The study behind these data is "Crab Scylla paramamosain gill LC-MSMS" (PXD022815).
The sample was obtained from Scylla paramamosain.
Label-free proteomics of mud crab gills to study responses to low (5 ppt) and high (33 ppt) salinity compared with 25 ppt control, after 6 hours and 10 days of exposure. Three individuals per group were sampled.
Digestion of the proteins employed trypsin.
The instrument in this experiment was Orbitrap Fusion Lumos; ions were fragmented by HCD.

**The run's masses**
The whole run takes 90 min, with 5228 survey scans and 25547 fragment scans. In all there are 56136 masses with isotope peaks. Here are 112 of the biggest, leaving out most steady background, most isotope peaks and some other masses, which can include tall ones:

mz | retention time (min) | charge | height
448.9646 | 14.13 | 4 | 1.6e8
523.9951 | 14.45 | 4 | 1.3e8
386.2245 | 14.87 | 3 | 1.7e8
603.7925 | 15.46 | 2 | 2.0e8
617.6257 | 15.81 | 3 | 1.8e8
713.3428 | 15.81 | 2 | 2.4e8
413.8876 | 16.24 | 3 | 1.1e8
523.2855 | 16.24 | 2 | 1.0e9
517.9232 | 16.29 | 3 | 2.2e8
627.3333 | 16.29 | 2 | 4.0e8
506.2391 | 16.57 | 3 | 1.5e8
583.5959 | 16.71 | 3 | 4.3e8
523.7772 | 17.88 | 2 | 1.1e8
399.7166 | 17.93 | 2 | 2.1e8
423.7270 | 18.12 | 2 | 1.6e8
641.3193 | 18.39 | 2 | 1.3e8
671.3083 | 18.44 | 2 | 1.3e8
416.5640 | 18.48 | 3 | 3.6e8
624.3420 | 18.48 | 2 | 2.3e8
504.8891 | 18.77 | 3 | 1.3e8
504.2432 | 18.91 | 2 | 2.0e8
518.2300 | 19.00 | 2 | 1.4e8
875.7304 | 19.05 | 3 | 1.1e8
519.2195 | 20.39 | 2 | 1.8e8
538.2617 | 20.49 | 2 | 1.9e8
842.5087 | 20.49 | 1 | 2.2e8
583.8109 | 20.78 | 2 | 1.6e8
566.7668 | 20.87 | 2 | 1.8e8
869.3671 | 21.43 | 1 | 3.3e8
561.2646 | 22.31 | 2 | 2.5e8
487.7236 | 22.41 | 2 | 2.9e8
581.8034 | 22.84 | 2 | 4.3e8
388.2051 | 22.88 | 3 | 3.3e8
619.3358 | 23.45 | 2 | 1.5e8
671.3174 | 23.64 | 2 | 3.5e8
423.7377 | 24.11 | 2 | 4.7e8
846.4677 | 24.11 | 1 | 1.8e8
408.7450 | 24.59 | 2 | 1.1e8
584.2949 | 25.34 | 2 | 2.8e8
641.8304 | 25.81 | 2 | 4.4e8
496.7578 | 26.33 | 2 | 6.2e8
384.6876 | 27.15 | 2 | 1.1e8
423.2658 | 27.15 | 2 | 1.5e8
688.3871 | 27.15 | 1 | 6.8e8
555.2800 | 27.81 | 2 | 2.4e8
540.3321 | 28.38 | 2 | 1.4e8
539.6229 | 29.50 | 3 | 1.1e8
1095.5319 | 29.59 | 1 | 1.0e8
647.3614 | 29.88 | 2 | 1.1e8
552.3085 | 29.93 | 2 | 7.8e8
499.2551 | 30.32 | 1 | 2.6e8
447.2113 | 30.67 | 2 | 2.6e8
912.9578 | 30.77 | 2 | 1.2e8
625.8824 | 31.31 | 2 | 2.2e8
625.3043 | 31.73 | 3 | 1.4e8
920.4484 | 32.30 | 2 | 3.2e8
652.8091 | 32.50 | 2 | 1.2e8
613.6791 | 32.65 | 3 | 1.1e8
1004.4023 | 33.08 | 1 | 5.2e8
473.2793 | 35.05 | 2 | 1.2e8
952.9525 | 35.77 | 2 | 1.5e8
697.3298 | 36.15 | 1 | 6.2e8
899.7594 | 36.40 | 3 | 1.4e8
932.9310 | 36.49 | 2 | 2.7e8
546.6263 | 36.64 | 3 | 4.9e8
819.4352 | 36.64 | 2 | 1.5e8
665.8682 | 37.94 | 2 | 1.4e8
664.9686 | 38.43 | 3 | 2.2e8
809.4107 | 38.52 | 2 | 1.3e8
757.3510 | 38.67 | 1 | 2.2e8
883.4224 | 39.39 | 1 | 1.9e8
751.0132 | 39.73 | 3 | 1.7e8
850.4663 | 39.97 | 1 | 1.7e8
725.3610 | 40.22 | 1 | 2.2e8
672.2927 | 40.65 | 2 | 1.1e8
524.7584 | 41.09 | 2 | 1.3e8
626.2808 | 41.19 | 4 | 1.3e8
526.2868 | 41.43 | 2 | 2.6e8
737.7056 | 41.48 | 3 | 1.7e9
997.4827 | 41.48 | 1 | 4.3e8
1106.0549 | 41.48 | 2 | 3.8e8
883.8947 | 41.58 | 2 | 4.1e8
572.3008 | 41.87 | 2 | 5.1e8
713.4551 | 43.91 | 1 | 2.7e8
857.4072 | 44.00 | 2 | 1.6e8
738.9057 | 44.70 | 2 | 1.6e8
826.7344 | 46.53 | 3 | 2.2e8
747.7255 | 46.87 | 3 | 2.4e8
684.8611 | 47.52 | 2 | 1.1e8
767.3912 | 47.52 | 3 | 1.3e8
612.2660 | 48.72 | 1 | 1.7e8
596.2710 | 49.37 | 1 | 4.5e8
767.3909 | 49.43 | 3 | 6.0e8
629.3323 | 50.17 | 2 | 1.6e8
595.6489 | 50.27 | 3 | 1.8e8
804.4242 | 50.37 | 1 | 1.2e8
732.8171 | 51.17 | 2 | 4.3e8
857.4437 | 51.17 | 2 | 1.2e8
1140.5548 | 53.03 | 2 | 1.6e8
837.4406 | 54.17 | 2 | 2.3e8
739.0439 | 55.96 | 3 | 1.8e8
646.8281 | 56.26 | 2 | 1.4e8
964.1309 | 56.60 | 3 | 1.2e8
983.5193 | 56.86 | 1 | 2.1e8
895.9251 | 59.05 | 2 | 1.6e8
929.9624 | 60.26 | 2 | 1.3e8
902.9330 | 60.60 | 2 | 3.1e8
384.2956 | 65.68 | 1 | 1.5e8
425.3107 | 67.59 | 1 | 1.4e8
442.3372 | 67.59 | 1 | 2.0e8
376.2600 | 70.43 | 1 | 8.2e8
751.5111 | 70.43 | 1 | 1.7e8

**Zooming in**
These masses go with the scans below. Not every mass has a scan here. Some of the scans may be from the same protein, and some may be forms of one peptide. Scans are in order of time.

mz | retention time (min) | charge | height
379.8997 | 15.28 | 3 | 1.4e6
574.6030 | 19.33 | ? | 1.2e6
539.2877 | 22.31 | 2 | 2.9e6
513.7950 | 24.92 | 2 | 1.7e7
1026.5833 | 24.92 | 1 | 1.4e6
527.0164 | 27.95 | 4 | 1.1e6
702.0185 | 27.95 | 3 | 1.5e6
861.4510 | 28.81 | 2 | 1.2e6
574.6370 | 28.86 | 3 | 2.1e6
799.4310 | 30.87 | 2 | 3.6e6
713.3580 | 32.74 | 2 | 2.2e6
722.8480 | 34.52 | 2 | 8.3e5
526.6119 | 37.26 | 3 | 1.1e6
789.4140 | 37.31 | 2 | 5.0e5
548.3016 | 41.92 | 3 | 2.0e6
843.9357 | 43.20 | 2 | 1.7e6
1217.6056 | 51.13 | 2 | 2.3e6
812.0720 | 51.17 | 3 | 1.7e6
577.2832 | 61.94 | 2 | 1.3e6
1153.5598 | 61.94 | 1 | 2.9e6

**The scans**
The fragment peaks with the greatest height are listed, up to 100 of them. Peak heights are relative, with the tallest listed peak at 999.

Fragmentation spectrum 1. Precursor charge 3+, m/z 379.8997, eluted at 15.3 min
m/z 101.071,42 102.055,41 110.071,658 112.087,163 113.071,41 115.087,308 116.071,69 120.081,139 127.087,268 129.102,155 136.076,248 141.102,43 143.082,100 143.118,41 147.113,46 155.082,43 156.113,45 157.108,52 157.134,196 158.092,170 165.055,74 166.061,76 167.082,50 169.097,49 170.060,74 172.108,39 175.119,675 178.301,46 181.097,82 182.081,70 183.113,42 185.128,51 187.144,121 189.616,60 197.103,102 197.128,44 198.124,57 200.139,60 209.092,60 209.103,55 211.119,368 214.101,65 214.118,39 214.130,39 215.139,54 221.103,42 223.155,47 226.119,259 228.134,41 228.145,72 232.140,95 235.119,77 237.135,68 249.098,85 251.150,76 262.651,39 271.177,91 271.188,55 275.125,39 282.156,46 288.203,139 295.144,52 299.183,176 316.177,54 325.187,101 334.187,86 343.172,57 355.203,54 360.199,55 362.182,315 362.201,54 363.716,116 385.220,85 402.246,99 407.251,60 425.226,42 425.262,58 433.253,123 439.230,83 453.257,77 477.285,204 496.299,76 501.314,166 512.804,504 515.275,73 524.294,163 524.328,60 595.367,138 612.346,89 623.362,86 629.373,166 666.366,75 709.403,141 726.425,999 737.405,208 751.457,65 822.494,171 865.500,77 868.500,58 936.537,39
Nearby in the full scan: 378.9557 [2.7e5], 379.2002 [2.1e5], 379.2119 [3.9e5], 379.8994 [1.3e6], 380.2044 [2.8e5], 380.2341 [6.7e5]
What each peak is: Imm-Q = 101.071, Imm-R-NH3 = 112.087, y1-H2O = 157.108, a2 = 157.134, y1-NH3 = 158.092, y1 = 175.119, b2 = 185.128, b4-NH3(2+) = 198.124, y2-NH3 = 271.177, y2 = 288.203, int(AAR) = 299.183, int(PQV) = 325.187, y6-NH3(2+) = 355.203, y6(2+) = 363.716, y3-NH3 = 385.220, y3 = 402.246, y7-NH3(2+) = 433.253, int(PQVN) = 439.230, int(ARPQ) = 453.257, y8(2+) = 477.285, y4 = 501.314, y9(2+) = 512.804, y5-NH3 = 612.346, y5 = 629.373, y6-NH3 = 709.403, y6 = 726.425, y7-NH3 = 865.500, y8-NH3 = 936.537
Best match: LAARPQVNLR, confident, 99%
Protein: Fascin-like domain-containing protein (O3P69_000769, A0AAW0USL0)

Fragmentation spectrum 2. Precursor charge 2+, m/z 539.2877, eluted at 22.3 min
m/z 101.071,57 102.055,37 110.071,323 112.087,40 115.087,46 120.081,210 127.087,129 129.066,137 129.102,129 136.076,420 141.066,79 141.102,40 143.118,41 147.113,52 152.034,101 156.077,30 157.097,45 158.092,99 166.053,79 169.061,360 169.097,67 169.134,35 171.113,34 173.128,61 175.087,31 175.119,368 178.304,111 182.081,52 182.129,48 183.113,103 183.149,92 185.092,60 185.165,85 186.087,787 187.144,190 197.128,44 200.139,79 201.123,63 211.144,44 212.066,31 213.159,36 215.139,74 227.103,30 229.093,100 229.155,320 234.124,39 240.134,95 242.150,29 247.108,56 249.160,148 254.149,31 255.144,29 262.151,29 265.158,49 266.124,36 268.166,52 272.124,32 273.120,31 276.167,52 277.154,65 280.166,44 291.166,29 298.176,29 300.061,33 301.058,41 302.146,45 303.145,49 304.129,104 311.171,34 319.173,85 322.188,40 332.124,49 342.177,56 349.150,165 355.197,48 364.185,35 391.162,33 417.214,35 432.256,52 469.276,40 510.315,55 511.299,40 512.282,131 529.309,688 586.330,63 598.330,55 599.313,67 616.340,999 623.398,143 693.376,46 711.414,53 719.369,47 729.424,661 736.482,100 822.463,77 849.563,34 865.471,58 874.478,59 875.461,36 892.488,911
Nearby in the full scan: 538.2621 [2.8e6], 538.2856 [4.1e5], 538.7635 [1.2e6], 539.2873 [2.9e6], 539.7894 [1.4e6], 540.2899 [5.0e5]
What each peak is: Imm-Q = 101.071, Imm-R-NH3 = 112.087, Imm-Y = 136.076, int(IG-CO) = 143.118, int(SP-CO) = 157.097, a2 = 158.092, b2-NH3 = 169.061, int(IG) = 171.113, int(LS-CO) = 173.128, y1 = 175.119, int(LS-H2O) = 183.113, int(PI-CO) = 183.149, int(SP) = 185.092, b2 = 186.087, int(LS) = 201.123, int(PI) = 211.144, int(YL-CO) = 249.160, y2 = 262.151, y5(2+) = 265.158, int(PIG) = 268.166, int(YL) = 277.154, int(LSP-H2O) = 280.166, int(LSP) = 298.176, y3-NH3 = 302.146, y3 = 319.173, b3-NH3 = 332.124, b3 = 349.150, int(SPIG) = 355.197, int(YLS) = 364.185, y4 = 432.256, y5-H2O = 511.299, y5-NH3 = 512.282, y5 = 529.309, y6-H2O = 598.330, y6-NH3 = 599.313, y6 = 616.340, y7-H2O = 711.414, y7 = 729.424, y8-H2O = 874.478, y8-NH3 = 875.461, y8 = 892.488
Best match: GQYLSPIGSR, confident, 99%
Protein: Fascin-like domain-containing protein (O3P69_000769, A0AAW0USL0)
Another precursor seems to contribute: NNLIIVVHR (2+, m/z 539.33): b2 = 229.093, b3 = 342.177, y4 = 510.315, y5 = 623.398, y6 = 736.482, y7 = 849.563

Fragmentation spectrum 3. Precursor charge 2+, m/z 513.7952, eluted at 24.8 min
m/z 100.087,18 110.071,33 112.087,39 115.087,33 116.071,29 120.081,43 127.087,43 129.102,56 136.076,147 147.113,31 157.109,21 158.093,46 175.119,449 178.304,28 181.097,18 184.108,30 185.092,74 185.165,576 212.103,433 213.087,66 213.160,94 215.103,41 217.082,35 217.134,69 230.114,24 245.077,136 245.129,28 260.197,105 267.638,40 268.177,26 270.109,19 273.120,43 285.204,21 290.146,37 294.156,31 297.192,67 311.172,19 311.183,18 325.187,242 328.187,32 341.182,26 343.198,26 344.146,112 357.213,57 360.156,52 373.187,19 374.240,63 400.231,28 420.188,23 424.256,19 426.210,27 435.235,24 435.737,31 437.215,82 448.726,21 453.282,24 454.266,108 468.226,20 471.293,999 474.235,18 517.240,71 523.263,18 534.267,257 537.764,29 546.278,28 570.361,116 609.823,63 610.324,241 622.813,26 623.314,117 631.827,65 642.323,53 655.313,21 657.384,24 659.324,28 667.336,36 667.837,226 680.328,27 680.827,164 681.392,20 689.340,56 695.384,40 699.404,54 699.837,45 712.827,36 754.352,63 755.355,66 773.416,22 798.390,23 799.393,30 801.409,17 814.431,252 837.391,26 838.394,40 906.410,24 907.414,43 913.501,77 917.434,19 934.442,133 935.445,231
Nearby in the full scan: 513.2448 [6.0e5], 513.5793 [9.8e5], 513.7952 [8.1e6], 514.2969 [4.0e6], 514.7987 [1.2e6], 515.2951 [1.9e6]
What each peak is: y1-H2O = 129.102, y1 = 147.113, a2 = 185.165, b2 = 213.160, y2 = 260.197, int(VPN) = 311.172, int(PNI) = 325.187, b3 = 328.187, int(VDE) = 344.146, y3-NH3 = 357.213, y3 = 374.240, int(VPNI) = 424.256, y4-H2O = 453.282, y4-NH3 = 454.266, y4 = 471.293, y5 = 570.361, y6-H2O = 681.392, y6 = 699.404, y7 = 814.431, y8 = 913.501
Best match: IVDEVPNIK, confident, 99%
Protein: Cryptocyanin (O3P69_003805, A0AAW0UDB6)

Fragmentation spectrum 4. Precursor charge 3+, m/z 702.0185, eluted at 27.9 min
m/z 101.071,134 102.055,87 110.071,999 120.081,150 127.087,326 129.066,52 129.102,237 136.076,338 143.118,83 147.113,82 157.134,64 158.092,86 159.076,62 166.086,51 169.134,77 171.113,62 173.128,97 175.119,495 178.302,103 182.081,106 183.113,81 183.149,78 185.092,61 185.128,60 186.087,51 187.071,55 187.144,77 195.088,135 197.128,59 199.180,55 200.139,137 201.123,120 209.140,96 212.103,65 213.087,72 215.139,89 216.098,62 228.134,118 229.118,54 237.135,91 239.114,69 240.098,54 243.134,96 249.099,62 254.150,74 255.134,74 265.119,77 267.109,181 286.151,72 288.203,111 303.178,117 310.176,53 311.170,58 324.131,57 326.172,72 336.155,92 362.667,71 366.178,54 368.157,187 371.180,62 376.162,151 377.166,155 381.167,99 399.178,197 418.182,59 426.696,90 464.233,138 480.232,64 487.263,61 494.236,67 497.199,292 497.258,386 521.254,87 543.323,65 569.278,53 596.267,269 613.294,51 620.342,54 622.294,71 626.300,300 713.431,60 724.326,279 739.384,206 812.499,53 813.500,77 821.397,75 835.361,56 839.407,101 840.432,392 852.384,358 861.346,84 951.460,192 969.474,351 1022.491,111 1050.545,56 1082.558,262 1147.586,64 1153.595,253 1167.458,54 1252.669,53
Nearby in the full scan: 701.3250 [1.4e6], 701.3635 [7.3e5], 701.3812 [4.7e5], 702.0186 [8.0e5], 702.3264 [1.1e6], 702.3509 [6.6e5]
What each peak is: Imm-Q = 101.071, Imm-E = 102.055, Imm-H = 110.071, int(VA-CO) = 143.118, int(AL-CO) = 157.134, y1-NH3 = 158.092, int(EG-CO) = 159.076, int(VA) = 171.113, y1 = 175.119, int(AL) = 185.128, int(EG) = 187.071, int(TL-CO) = 187.144, int(GH) = 195.088, int(TL-H2O) = 197.128, int(VQ-CO) = 200.139, int(EV-CO) = 201.123, b2-H2O = 213.087, int(TL) = 215.139, int(VQ) = 228.134, int(EV) = 229.118, int(EH-CO) = 239.114, b4-H2O(2+) = 240.098, int(LE) = 243.134, int(EH-H2O) = 249.099, int(EH) = 267.109, y2-NH3 = 286.151, y2 = 303.178, int(EGH) = 324.131, b6(2+) = 362.667, int(HEV) = 366.178, b3 = 368.157, b7-NH3(2+) = 418.182, b7(2+) = 426.696, y4-NH3 = 480.232, int(HEVQ) = 494.236, b4 = 497.199, y4 = 497.258, b5 = 596.267, y5 = 626.300, b6 = 724.326, y6 = 739.384, b7-NH3 = 835.361, y7 = 840.432, b7 = 852.384, b8 = 951.460, y8 = 969.474, b9 = 1022.491, y9 = 1082.558, y10 = 1153.595, y11 = 1252.669
Best match: TEHEVQQVALETLEGHQR, confident, 99%
Protein: Band 7 domain-containing protein (O3P69_019662, A0AAW0T0V2)

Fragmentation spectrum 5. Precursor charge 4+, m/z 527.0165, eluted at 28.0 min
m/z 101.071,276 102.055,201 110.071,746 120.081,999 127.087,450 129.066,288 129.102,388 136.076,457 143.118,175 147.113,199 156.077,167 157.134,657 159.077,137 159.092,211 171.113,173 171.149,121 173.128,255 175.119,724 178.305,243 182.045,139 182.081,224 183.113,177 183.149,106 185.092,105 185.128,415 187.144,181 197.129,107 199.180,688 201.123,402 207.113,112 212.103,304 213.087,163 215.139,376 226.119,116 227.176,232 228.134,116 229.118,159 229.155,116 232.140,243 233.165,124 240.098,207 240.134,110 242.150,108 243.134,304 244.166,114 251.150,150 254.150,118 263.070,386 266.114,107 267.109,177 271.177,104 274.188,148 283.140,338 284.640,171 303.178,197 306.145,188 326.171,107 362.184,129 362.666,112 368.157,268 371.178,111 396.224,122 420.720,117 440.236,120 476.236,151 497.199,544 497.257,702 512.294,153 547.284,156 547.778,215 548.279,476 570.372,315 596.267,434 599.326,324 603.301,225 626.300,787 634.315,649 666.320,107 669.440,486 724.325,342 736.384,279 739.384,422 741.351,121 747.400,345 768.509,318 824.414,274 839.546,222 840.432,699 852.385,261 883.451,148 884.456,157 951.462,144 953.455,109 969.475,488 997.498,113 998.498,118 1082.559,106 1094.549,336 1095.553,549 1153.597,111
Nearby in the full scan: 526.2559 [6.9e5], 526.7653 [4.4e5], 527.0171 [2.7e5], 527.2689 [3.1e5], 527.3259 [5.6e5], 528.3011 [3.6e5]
What each peak is: Imm-Q = 101.071, Imm-E = 102.055, Imm-H = 110.071, y1 = 175.119, b2-H2O = 213.087, b4-H2O(2+) = 240.098, y2 = 303.178, b6(2+) = 362.666, b3 = 368.157, y7(2+) = 420.720, y3 = 440.236, b4 = 497.199, y4 = 497.257, b5 = 596.267, y5 = 626.300, b6 = 724.325, y6 = 739.384, y7 = 840.432, b7 = 852.385, b8 = 951.462, y8 = 969.475, y9 = 1082.559, y10 = 1153.597
Best match: TEHEVQQVALETLEGHQR selected as M+1, confident, 99%
Protein: Band 7 domain-containing protein (O3P69_019662, A0AAW0T0V2)

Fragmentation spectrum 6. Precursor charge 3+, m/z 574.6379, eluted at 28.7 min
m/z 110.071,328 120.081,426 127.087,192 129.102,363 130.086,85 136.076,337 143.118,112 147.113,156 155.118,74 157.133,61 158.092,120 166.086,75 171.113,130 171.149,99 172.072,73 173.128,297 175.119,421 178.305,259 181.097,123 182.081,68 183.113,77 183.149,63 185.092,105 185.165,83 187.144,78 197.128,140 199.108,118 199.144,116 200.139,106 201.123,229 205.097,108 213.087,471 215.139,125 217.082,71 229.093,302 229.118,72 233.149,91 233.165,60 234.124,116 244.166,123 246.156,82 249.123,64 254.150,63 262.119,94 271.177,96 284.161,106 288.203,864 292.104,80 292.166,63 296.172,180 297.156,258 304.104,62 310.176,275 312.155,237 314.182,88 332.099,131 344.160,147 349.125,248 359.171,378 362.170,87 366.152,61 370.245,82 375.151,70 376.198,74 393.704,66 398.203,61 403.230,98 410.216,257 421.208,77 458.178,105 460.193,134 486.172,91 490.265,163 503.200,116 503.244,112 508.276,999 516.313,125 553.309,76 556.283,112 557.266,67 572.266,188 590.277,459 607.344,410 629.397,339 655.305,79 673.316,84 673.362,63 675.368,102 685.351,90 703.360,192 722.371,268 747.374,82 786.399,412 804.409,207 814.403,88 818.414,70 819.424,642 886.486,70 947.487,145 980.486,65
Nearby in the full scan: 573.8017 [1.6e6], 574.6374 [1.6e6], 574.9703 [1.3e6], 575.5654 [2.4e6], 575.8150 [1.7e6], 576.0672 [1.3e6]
What each peak is: y1-H2O = 129.102, y1-NH3 = 130.086, Imm-Y = 136.076, y1 = 147.113, b2-NH3 = 199.108, y2-H2O = 292.166, y2 = 310.176, int(VPD) = 312.155, int(PTY-H2O) = 344.160, int(PTY) = 362.170, int(SSEA) = 375.151, b8-H2O(2+) = 393.704, y7(2+) = 410.216, y4-H2O = 490.265, b5 = 503.244, y4 = 508.276, b6-H2O = 572.266, b6 = 590.277, y5 = 607.344, int(PDVPTY) = 673.316, a7 = 675.368, b7-H2O = 685.351, b7 = 703.360, y6 = 722.371, b8-H2O = 786.399, b8 = 804.409, y7 = 819.424
Best match: KSSEASITVPDVPTYK, confident, 99%
Protein: Cryptocyanin (O3P69_003805, A0AAW0UDB6)

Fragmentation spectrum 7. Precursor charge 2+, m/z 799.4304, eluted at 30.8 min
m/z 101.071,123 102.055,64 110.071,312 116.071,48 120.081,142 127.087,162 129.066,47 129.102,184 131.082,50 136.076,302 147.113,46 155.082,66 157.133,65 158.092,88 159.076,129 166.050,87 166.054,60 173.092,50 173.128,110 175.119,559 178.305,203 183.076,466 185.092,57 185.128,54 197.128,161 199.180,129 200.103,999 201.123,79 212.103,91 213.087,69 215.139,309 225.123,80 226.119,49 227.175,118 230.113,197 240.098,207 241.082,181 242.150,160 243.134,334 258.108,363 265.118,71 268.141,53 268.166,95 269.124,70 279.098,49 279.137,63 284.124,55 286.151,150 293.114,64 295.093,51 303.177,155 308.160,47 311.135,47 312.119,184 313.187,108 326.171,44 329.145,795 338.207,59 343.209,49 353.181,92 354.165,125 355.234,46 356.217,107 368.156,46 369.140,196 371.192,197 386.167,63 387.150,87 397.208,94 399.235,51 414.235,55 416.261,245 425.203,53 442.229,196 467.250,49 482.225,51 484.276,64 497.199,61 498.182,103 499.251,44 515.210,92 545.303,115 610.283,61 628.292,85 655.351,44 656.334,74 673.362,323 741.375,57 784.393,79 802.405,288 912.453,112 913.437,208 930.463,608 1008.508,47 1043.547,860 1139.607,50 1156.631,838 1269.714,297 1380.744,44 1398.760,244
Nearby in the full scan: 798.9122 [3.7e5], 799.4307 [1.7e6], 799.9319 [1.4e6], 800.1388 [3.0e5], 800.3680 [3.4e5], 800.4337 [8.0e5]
What each peak is: Imm-Q = 101.071, Imm-E = 102.055, y1-NH3 = 158.092, y1 = 175.119, b2-NH3 = 183.076, int(IL-CO) = 199.180, b2 = 200.103, int(EI-CO) = 215.139, int(EI-H2O) = 225.123, int(IL) = 227.175, int(QE-CO) = 230.113, int(QE-H2O) = 240.098, int(IQ) = 242.150, int(EI) = 243.134, int(QE) = 258.108, y2-NH3 = 286.151, y2 = 303.177, b3-H2O = 311.135, b3-NH3 = 312.119, b3 = 329.145, int(EIL-H2O) = 338.207, int(QEI-H2O) = 353.181, int(LIQ) = 355.234, int(EIL) = 356.217, int(QEQ-H2O) = 368.156, int(EQE-H2O) = 369.140, int(QEI) = 371.192, int(QEQ) = 386.167, int(EQE) = 387.150, y3-NH3 = 399.235, a4 = 414.235, y3 = 416.261, b4-NH3 = 425.203, b4 = 442.229, int(QEIL) = 484.276, int(IQEQ) = 499.251, int(QEQE) = 515.210, y4 = 545.303, y5-H2O = 655.351, y5-NH3 = 656.334, y5 = 673.362, y6-H2O = 784.393, y6 = 802.405, y7-H2O = 912.453, y7-NH3 = 913.437, y7 = 930.463, y8 = 1043.547, y9-NH3 = 1139.607, y9 = 1156.631, y10 = 1269.714, y11-H2O = 1380.744, y11 = 1398.760
Best match: AQEILIQEQEIQR, confident, 99%
Protein: Band 7 domain-containing protein (O3P69_019662, A0AAW0T0V2)

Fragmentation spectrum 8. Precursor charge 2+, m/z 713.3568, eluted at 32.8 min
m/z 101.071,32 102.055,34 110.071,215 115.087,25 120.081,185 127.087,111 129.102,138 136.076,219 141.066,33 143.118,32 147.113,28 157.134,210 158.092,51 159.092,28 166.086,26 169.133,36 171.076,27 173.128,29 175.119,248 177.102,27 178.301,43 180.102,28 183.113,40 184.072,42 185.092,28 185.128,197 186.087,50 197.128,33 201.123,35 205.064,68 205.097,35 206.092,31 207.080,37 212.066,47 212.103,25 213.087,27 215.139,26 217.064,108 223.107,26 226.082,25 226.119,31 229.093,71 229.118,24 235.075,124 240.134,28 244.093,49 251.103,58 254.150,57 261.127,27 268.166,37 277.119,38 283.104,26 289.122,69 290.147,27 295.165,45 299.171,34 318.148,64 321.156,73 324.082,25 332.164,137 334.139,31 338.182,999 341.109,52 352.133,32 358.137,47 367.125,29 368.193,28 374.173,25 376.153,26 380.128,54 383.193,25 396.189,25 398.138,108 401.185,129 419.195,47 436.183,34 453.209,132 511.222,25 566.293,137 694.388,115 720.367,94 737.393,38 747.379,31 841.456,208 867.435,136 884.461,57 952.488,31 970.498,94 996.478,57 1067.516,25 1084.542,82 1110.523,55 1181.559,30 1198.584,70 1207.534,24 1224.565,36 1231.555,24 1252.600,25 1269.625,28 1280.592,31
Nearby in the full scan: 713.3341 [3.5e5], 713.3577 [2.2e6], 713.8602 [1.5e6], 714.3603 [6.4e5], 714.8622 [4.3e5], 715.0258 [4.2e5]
What each peak is: no assignments
Best match: no peptide assigned

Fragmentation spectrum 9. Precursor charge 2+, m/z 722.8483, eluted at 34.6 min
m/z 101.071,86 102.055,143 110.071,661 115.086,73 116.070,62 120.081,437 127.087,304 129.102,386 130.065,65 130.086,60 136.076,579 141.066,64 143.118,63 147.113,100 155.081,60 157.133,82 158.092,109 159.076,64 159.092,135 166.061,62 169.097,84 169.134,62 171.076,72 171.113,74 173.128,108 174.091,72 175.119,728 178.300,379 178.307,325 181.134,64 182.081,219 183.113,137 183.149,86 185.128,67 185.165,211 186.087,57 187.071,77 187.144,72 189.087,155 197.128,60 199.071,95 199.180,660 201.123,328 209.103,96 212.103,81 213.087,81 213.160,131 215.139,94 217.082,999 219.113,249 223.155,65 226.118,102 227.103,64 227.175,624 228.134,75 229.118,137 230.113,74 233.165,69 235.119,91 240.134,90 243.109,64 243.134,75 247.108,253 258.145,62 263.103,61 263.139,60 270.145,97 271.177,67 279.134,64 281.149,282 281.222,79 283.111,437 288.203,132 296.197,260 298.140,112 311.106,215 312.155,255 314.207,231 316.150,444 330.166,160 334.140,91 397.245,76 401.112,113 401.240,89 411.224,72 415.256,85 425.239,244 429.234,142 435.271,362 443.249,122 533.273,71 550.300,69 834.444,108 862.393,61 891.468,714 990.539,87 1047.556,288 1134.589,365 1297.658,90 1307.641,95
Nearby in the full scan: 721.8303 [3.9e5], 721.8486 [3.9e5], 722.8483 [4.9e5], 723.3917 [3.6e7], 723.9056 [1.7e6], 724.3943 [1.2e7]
What each peak is: Imm-Q = 101.071, Imm-F = 120.081, Imm-Y = 136.076, y1-NH3 = 158.092, y1 = 175.119, int(GGQ) = 243.109, b2-CH4SO = 247.108, y2-NH3 = 271.177, a2 = 283.111, y2 = 288.203, b2 = 311.106, b3-CH4SO = 334.140, y3 = 435.271, y4-NH3 = 533.273, y4 = 550.300, y7 = 834.444, y8 = 891.468, y9 = 990.539, y10 = 1047.556, y11 = 1134.589, y12 = 1297.658
Best match: M(+15.99)YSGVGGQVDFIR, confident, 99%
Protein: Acetyl-CoA hydrolase (O3P69_014772, A0AAW0TZH9)

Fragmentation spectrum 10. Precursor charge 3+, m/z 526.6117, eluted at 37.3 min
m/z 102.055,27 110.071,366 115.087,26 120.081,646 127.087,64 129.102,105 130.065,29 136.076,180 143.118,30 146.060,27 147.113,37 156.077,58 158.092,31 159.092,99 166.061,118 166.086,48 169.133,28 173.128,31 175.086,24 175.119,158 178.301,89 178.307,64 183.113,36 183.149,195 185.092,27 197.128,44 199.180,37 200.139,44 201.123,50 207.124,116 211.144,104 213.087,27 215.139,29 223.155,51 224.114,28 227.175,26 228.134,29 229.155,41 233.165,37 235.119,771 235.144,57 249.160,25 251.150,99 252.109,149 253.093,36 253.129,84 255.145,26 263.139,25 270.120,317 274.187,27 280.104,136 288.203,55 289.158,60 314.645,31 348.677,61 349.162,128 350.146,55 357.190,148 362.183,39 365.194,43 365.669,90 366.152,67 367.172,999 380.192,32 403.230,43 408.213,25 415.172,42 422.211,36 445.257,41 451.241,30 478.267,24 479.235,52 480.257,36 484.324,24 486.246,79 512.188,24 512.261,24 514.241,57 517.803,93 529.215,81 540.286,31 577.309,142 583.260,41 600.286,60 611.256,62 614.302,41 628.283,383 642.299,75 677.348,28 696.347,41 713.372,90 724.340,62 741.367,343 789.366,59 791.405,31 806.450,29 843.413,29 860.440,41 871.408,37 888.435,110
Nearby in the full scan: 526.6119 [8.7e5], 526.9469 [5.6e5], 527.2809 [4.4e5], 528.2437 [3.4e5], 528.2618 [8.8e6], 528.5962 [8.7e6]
What each peak is: Imm-H = 110.071, Imm-F = 120.081, Imm-Y = 136.076, int(IP-CO) = 183.149, int(NI-CO) = 200.139, int(PH-CO) = 207.124, int(IP) = 211.144, int(NI) = 228.134, int(PH) = 235.119, a2 = 235.144, y2-H2O = 252.109, y2-NH3 = 253.093, b2 = 263.139, y2 = 270.120, y5(2+) = 289.158, b5(2+) = 314.645, y3-H2O = 349.162, y3-NH3 = 350.146, b6-H2O(2+) = 362.183, int(HNI) = 365.194, int(NHN) = 366.152, y3 = 367.172, int(YNH) = 415.172, int(PIPH) = 445.257, int(NHNI) = 479.235, y4 = 480.257, a4 = 486.246, int(HNIF) = 512.261, b4 = 514.241, int(YNHN) = 529.215, y5 = 577.309, a5 = 600.286, b5-NH3 = 611.256, b5 = 628.283, a6 = 713.372, b6-NH3 = 724.340, b6 = 741.367, a7 = 860.440, b7-NH3 = 871.408, b7 = 888.435
Best match: VYNHNIFIPIPHN, confident, 99%
Protein: Cryptocyanin (O3P69_003805, A0AAW0UDB6)

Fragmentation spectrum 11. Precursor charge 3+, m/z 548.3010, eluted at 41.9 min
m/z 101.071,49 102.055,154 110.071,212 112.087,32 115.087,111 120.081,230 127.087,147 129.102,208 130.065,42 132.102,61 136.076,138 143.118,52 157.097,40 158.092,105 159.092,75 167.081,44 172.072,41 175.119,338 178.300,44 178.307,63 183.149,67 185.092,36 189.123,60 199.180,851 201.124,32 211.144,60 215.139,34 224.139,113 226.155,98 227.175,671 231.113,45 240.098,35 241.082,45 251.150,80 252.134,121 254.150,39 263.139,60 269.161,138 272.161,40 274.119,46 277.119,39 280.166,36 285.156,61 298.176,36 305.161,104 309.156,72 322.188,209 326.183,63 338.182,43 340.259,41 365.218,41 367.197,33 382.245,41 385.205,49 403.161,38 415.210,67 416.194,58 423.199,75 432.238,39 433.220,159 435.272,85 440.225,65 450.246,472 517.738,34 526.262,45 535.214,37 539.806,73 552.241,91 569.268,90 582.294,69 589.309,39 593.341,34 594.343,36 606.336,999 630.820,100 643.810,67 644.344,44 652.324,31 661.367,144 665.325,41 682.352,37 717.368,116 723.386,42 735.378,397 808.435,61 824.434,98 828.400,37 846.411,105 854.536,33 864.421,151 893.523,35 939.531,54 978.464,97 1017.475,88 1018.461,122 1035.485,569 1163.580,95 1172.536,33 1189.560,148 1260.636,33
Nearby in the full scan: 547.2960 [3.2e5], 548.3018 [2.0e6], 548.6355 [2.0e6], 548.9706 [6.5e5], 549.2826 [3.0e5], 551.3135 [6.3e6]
What each peak is: no assignments
Best match: no peptide assigned

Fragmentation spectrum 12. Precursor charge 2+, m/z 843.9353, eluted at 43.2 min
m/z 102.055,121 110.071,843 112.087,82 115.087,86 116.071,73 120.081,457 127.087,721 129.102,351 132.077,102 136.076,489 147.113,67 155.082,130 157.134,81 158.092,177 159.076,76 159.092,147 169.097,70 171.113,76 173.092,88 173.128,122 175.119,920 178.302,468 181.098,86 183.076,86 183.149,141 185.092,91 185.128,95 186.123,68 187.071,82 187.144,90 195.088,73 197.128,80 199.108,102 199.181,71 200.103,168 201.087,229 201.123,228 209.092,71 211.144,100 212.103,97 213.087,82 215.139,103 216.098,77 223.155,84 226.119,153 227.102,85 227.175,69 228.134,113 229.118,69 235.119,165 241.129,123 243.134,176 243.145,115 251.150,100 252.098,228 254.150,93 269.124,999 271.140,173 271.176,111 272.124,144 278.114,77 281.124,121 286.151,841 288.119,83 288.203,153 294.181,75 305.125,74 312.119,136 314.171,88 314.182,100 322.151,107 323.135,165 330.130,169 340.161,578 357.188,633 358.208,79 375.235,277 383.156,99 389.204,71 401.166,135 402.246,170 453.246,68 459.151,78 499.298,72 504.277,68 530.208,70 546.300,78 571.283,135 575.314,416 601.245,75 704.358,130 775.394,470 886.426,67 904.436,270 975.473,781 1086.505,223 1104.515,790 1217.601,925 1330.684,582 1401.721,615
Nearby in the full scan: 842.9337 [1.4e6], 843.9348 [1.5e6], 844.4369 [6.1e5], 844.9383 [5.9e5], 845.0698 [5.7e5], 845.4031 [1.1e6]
What each peak is: Imm-E = 102.055, Imm-R-NH3 = 112.087, int(AL-CO) = 157.134, y1-NH3 = 158.092, int(EA-CO) = 173.092, int(SI-CO) = 173.128, y1 = 175.119, int(EA-H2O) = 183.076, int(AL) = 185.128, int(LL-CO) = 199.181, int(EA) = 201.087, int(SI) = 201.123, int(LE-CO) = 215.139, int(LL) = 227.175, int(LE) = 243.134, int(K(+43.01)A) = 243.145, b2-NH3 = 269.124, y2-NH3 = 271.176, int(AEA) = 272.124, b2 = 286.151, int(AES) = 288.119, y2 = 288.203, int(EAE-H2O) = 312.119, int(LEA) = 314.171, int(EAE) = 330.130, b3-NH3 = 340.161, b3 = 357.188, y3-NH3 = 358.208, y3 = 375.235, int(EAEA) = 401.166, b4-NH3 = 453.246, y4 = 504.277, y5 = 575.314, y6 = 704.358, y7 = 775.394, y8-H2O = 886.426, y8 = 904.436, y9 = 975.473, y10-H2O = 1086.505, y10 = 1104.515, y11 = 1217.601, y12 = 1330.684, y13 = 1401.721
Best match: NK(+43.01)ALLEAEAEAESIR, leaning, 80%; or (+43.01)-NKALLEAEAEAESIR, doubtful, 10%
These differ only in where the modification sits.
Protein: Band 7 domain-containing protein (O3P69_019662, A0AAW0T0V2)

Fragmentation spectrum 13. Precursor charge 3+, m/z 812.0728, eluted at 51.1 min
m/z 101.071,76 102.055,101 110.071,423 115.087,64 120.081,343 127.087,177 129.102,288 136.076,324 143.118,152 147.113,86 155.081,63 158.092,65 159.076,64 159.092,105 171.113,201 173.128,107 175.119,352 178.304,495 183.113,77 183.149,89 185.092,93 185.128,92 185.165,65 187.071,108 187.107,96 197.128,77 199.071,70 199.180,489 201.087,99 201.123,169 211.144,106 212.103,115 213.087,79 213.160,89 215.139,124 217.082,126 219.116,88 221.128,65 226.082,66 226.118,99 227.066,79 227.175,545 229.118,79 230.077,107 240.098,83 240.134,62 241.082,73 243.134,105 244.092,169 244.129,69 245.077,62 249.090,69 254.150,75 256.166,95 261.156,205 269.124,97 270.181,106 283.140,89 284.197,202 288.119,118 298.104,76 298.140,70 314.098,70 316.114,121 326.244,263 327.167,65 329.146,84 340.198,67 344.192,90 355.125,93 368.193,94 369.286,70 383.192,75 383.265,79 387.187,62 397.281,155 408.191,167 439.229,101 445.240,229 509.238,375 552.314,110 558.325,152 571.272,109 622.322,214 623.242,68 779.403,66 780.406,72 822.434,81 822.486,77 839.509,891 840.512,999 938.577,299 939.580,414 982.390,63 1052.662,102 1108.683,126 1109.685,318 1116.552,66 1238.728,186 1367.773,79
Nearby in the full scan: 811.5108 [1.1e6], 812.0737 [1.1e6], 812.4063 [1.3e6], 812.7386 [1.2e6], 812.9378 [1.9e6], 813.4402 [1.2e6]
What each peak is: Imm-Q = 101.071, Imm-E = 102.055, y1-H2O = 129.102, y1 = 147.113, a2 = 199.180, b2 = 227.175, y2-NH3 = 244.129, y2 = 261.156, b3 = 326.244, y3-CH4SO = 344.192, a4 = 369.286, b4 = 397.281, y3 = 408.191, y4-CH4SO = 445.240, y4 = 509.238, y5-CH4SO = 558.325, y5 = 622.322, y7 = 822.434, y10-CH4SO = 1116.552
Best match: LLVAVTDAEQDVNDESIITM(+15.99)NK, fairly confident, 90%
Protein: Cryptocyanin (O3P69_003805, A0AAW0UDB6) (or a close relative)

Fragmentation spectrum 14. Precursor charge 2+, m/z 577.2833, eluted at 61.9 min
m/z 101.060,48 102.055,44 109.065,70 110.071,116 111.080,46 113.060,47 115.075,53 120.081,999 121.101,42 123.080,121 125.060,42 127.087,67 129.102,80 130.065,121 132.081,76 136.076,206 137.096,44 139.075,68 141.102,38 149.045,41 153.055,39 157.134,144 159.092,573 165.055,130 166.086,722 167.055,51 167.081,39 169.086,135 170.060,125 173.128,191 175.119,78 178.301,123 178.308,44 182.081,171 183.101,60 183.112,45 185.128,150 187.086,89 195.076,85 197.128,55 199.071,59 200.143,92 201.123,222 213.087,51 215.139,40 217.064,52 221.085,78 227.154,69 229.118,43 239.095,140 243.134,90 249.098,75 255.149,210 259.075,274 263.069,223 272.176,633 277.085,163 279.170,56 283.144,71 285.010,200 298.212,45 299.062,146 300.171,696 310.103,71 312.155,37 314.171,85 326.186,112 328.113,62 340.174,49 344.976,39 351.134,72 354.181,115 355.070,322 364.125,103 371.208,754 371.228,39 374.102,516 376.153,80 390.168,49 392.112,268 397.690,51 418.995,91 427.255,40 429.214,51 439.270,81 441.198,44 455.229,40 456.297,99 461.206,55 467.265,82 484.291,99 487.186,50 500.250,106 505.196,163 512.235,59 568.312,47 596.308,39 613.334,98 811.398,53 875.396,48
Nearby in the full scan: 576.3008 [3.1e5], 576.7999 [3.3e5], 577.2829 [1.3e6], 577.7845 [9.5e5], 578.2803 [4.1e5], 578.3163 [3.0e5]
What each peak is: Imm-E = 102.055, Imm-F = 120.081, Imm-W = 159.092, y1 = 166.086, a2 = 272.176, y2 = 279.170, int(LAI) = 298.212, b2 = 300.171, int(AIE) = 314.171, b3 = 371.208, int(EM(+15.99)D-H2O) = 374.102, int(M(+15.99)DL) = 376.153, int(IEM(+15.99)) = 390.168, int(EM(+15.99)D) = 392.112, int(LAIE) = 427.255, a4 = 456.297, int(AIEM(+15.99)) = 461.206, b4 = 484.291, int(IEM(+15.99)D) = 505.196, b5 = 613.334, b7-CH4SO = 811.398, b7 = 875.396
Best match: WLAIEM(+15.99)DLF, confident, 99%
Protein: Cryptocyanin (O3P69_003805, A0AAW0UDB6)

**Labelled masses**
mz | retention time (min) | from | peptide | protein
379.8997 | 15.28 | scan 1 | LAARPQVNLR | Fascin-like domain-containing protein (A0AAW0USL0)
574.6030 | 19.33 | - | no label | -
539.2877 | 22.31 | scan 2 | GQYLSPIGSR | Fascin-like domain-containing protein (A0AAW0USL0)
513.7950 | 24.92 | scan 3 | IVDEVPNIK | Cryptocyanin (A0AAW0UDB6)
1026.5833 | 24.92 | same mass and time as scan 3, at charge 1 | IVDEVPNIK | Cryptocyanin (A0AAW0UDB6)
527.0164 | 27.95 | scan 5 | TEHEVQQVALETLEGHQR selected as M+1 | Band 7 domain-containing protein (A0AAW0T0V2)
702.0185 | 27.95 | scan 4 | TEHEVQQVALETLEGHQR | Band 7 domain-containing protein (A0AAW0T0V2)
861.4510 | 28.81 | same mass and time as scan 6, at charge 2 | KSSEASITVPDVPTYK | Cryptocyanin (A0AAW0UDB6)
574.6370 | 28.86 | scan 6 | KSSEASITVPDVPTYK | Cryptocyanin (A0AAW0UDB6)
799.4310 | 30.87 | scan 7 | AQEILIQEQEIQR | Band 7 domain-containing protein (A0AAW0T0V2)
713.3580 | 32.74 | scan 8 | no label | -
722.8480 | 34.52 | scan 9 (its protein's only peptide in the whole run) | M(+15.99)YSGVGGQVDFIR | Acetyl-CoA hydrolase (A0AAW0TZH9) (rests on one peptide)
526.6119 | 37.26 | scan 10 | VYNHNIFIPIPHN | Cryptocyanin (A0AAW0UDB6)
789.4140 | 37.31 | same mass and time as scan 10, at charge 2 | VYNHNIFIPIPHN | Cryptocyanin (A0AAW0UDB6)
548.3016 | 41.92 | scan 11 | no label | -
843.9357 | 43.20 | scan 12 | NK(+43.01)ALLEAEAEAESIR (site uncertain) | Band 7 domain-containing protein (A0AAW0T0V2)
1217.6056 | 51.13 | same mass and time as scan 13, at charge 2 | LLVAVTDAEQDVNDESIITM(+15.99)NK | Cryptocyanin (A0AAW0UDB6) (or a close relative)
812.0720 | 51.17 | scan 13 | LLVAVTDAEQDVNDESIITM(+15.99)NK | Cryptocyanin (A0AAW0UDB6) (or a close relative)
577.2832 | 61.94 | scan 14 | WLAIEM(+15.99)DLF | Cryptocyanin (A0AAW0UDB6)
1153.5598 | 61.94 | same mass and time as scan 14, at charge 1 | WLAIEM(+15.99)DLF | Cryptocyanin (A0AAW0UDB6)

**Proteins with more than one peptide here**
- Scans 1 and 2: 2 peptides of Fascin-like domain-containing protein (O3P69_000769, A0AAW0USL0). These scans cover residues 273-282 and 364-373 of its 633 residues.
- Scans 3, 6, 10, 13 and 14: 5 peptides of Cryptocyanin (O3P69_003805, A0AAW0UDB6). These scans cover residues 526-534, 548-563, 602-623, 652-660 and 666-678 of its 678 residues. 1 of the peptides could also come from a close relative.
- Scans 4, 5, 7 and 12: 3 peptides of Band 7 domain-containing protein (O3P69_019662, A0AAW0T0V2). These scans cover residues 96-113, 266-278 and 307-321 of its 449 residues.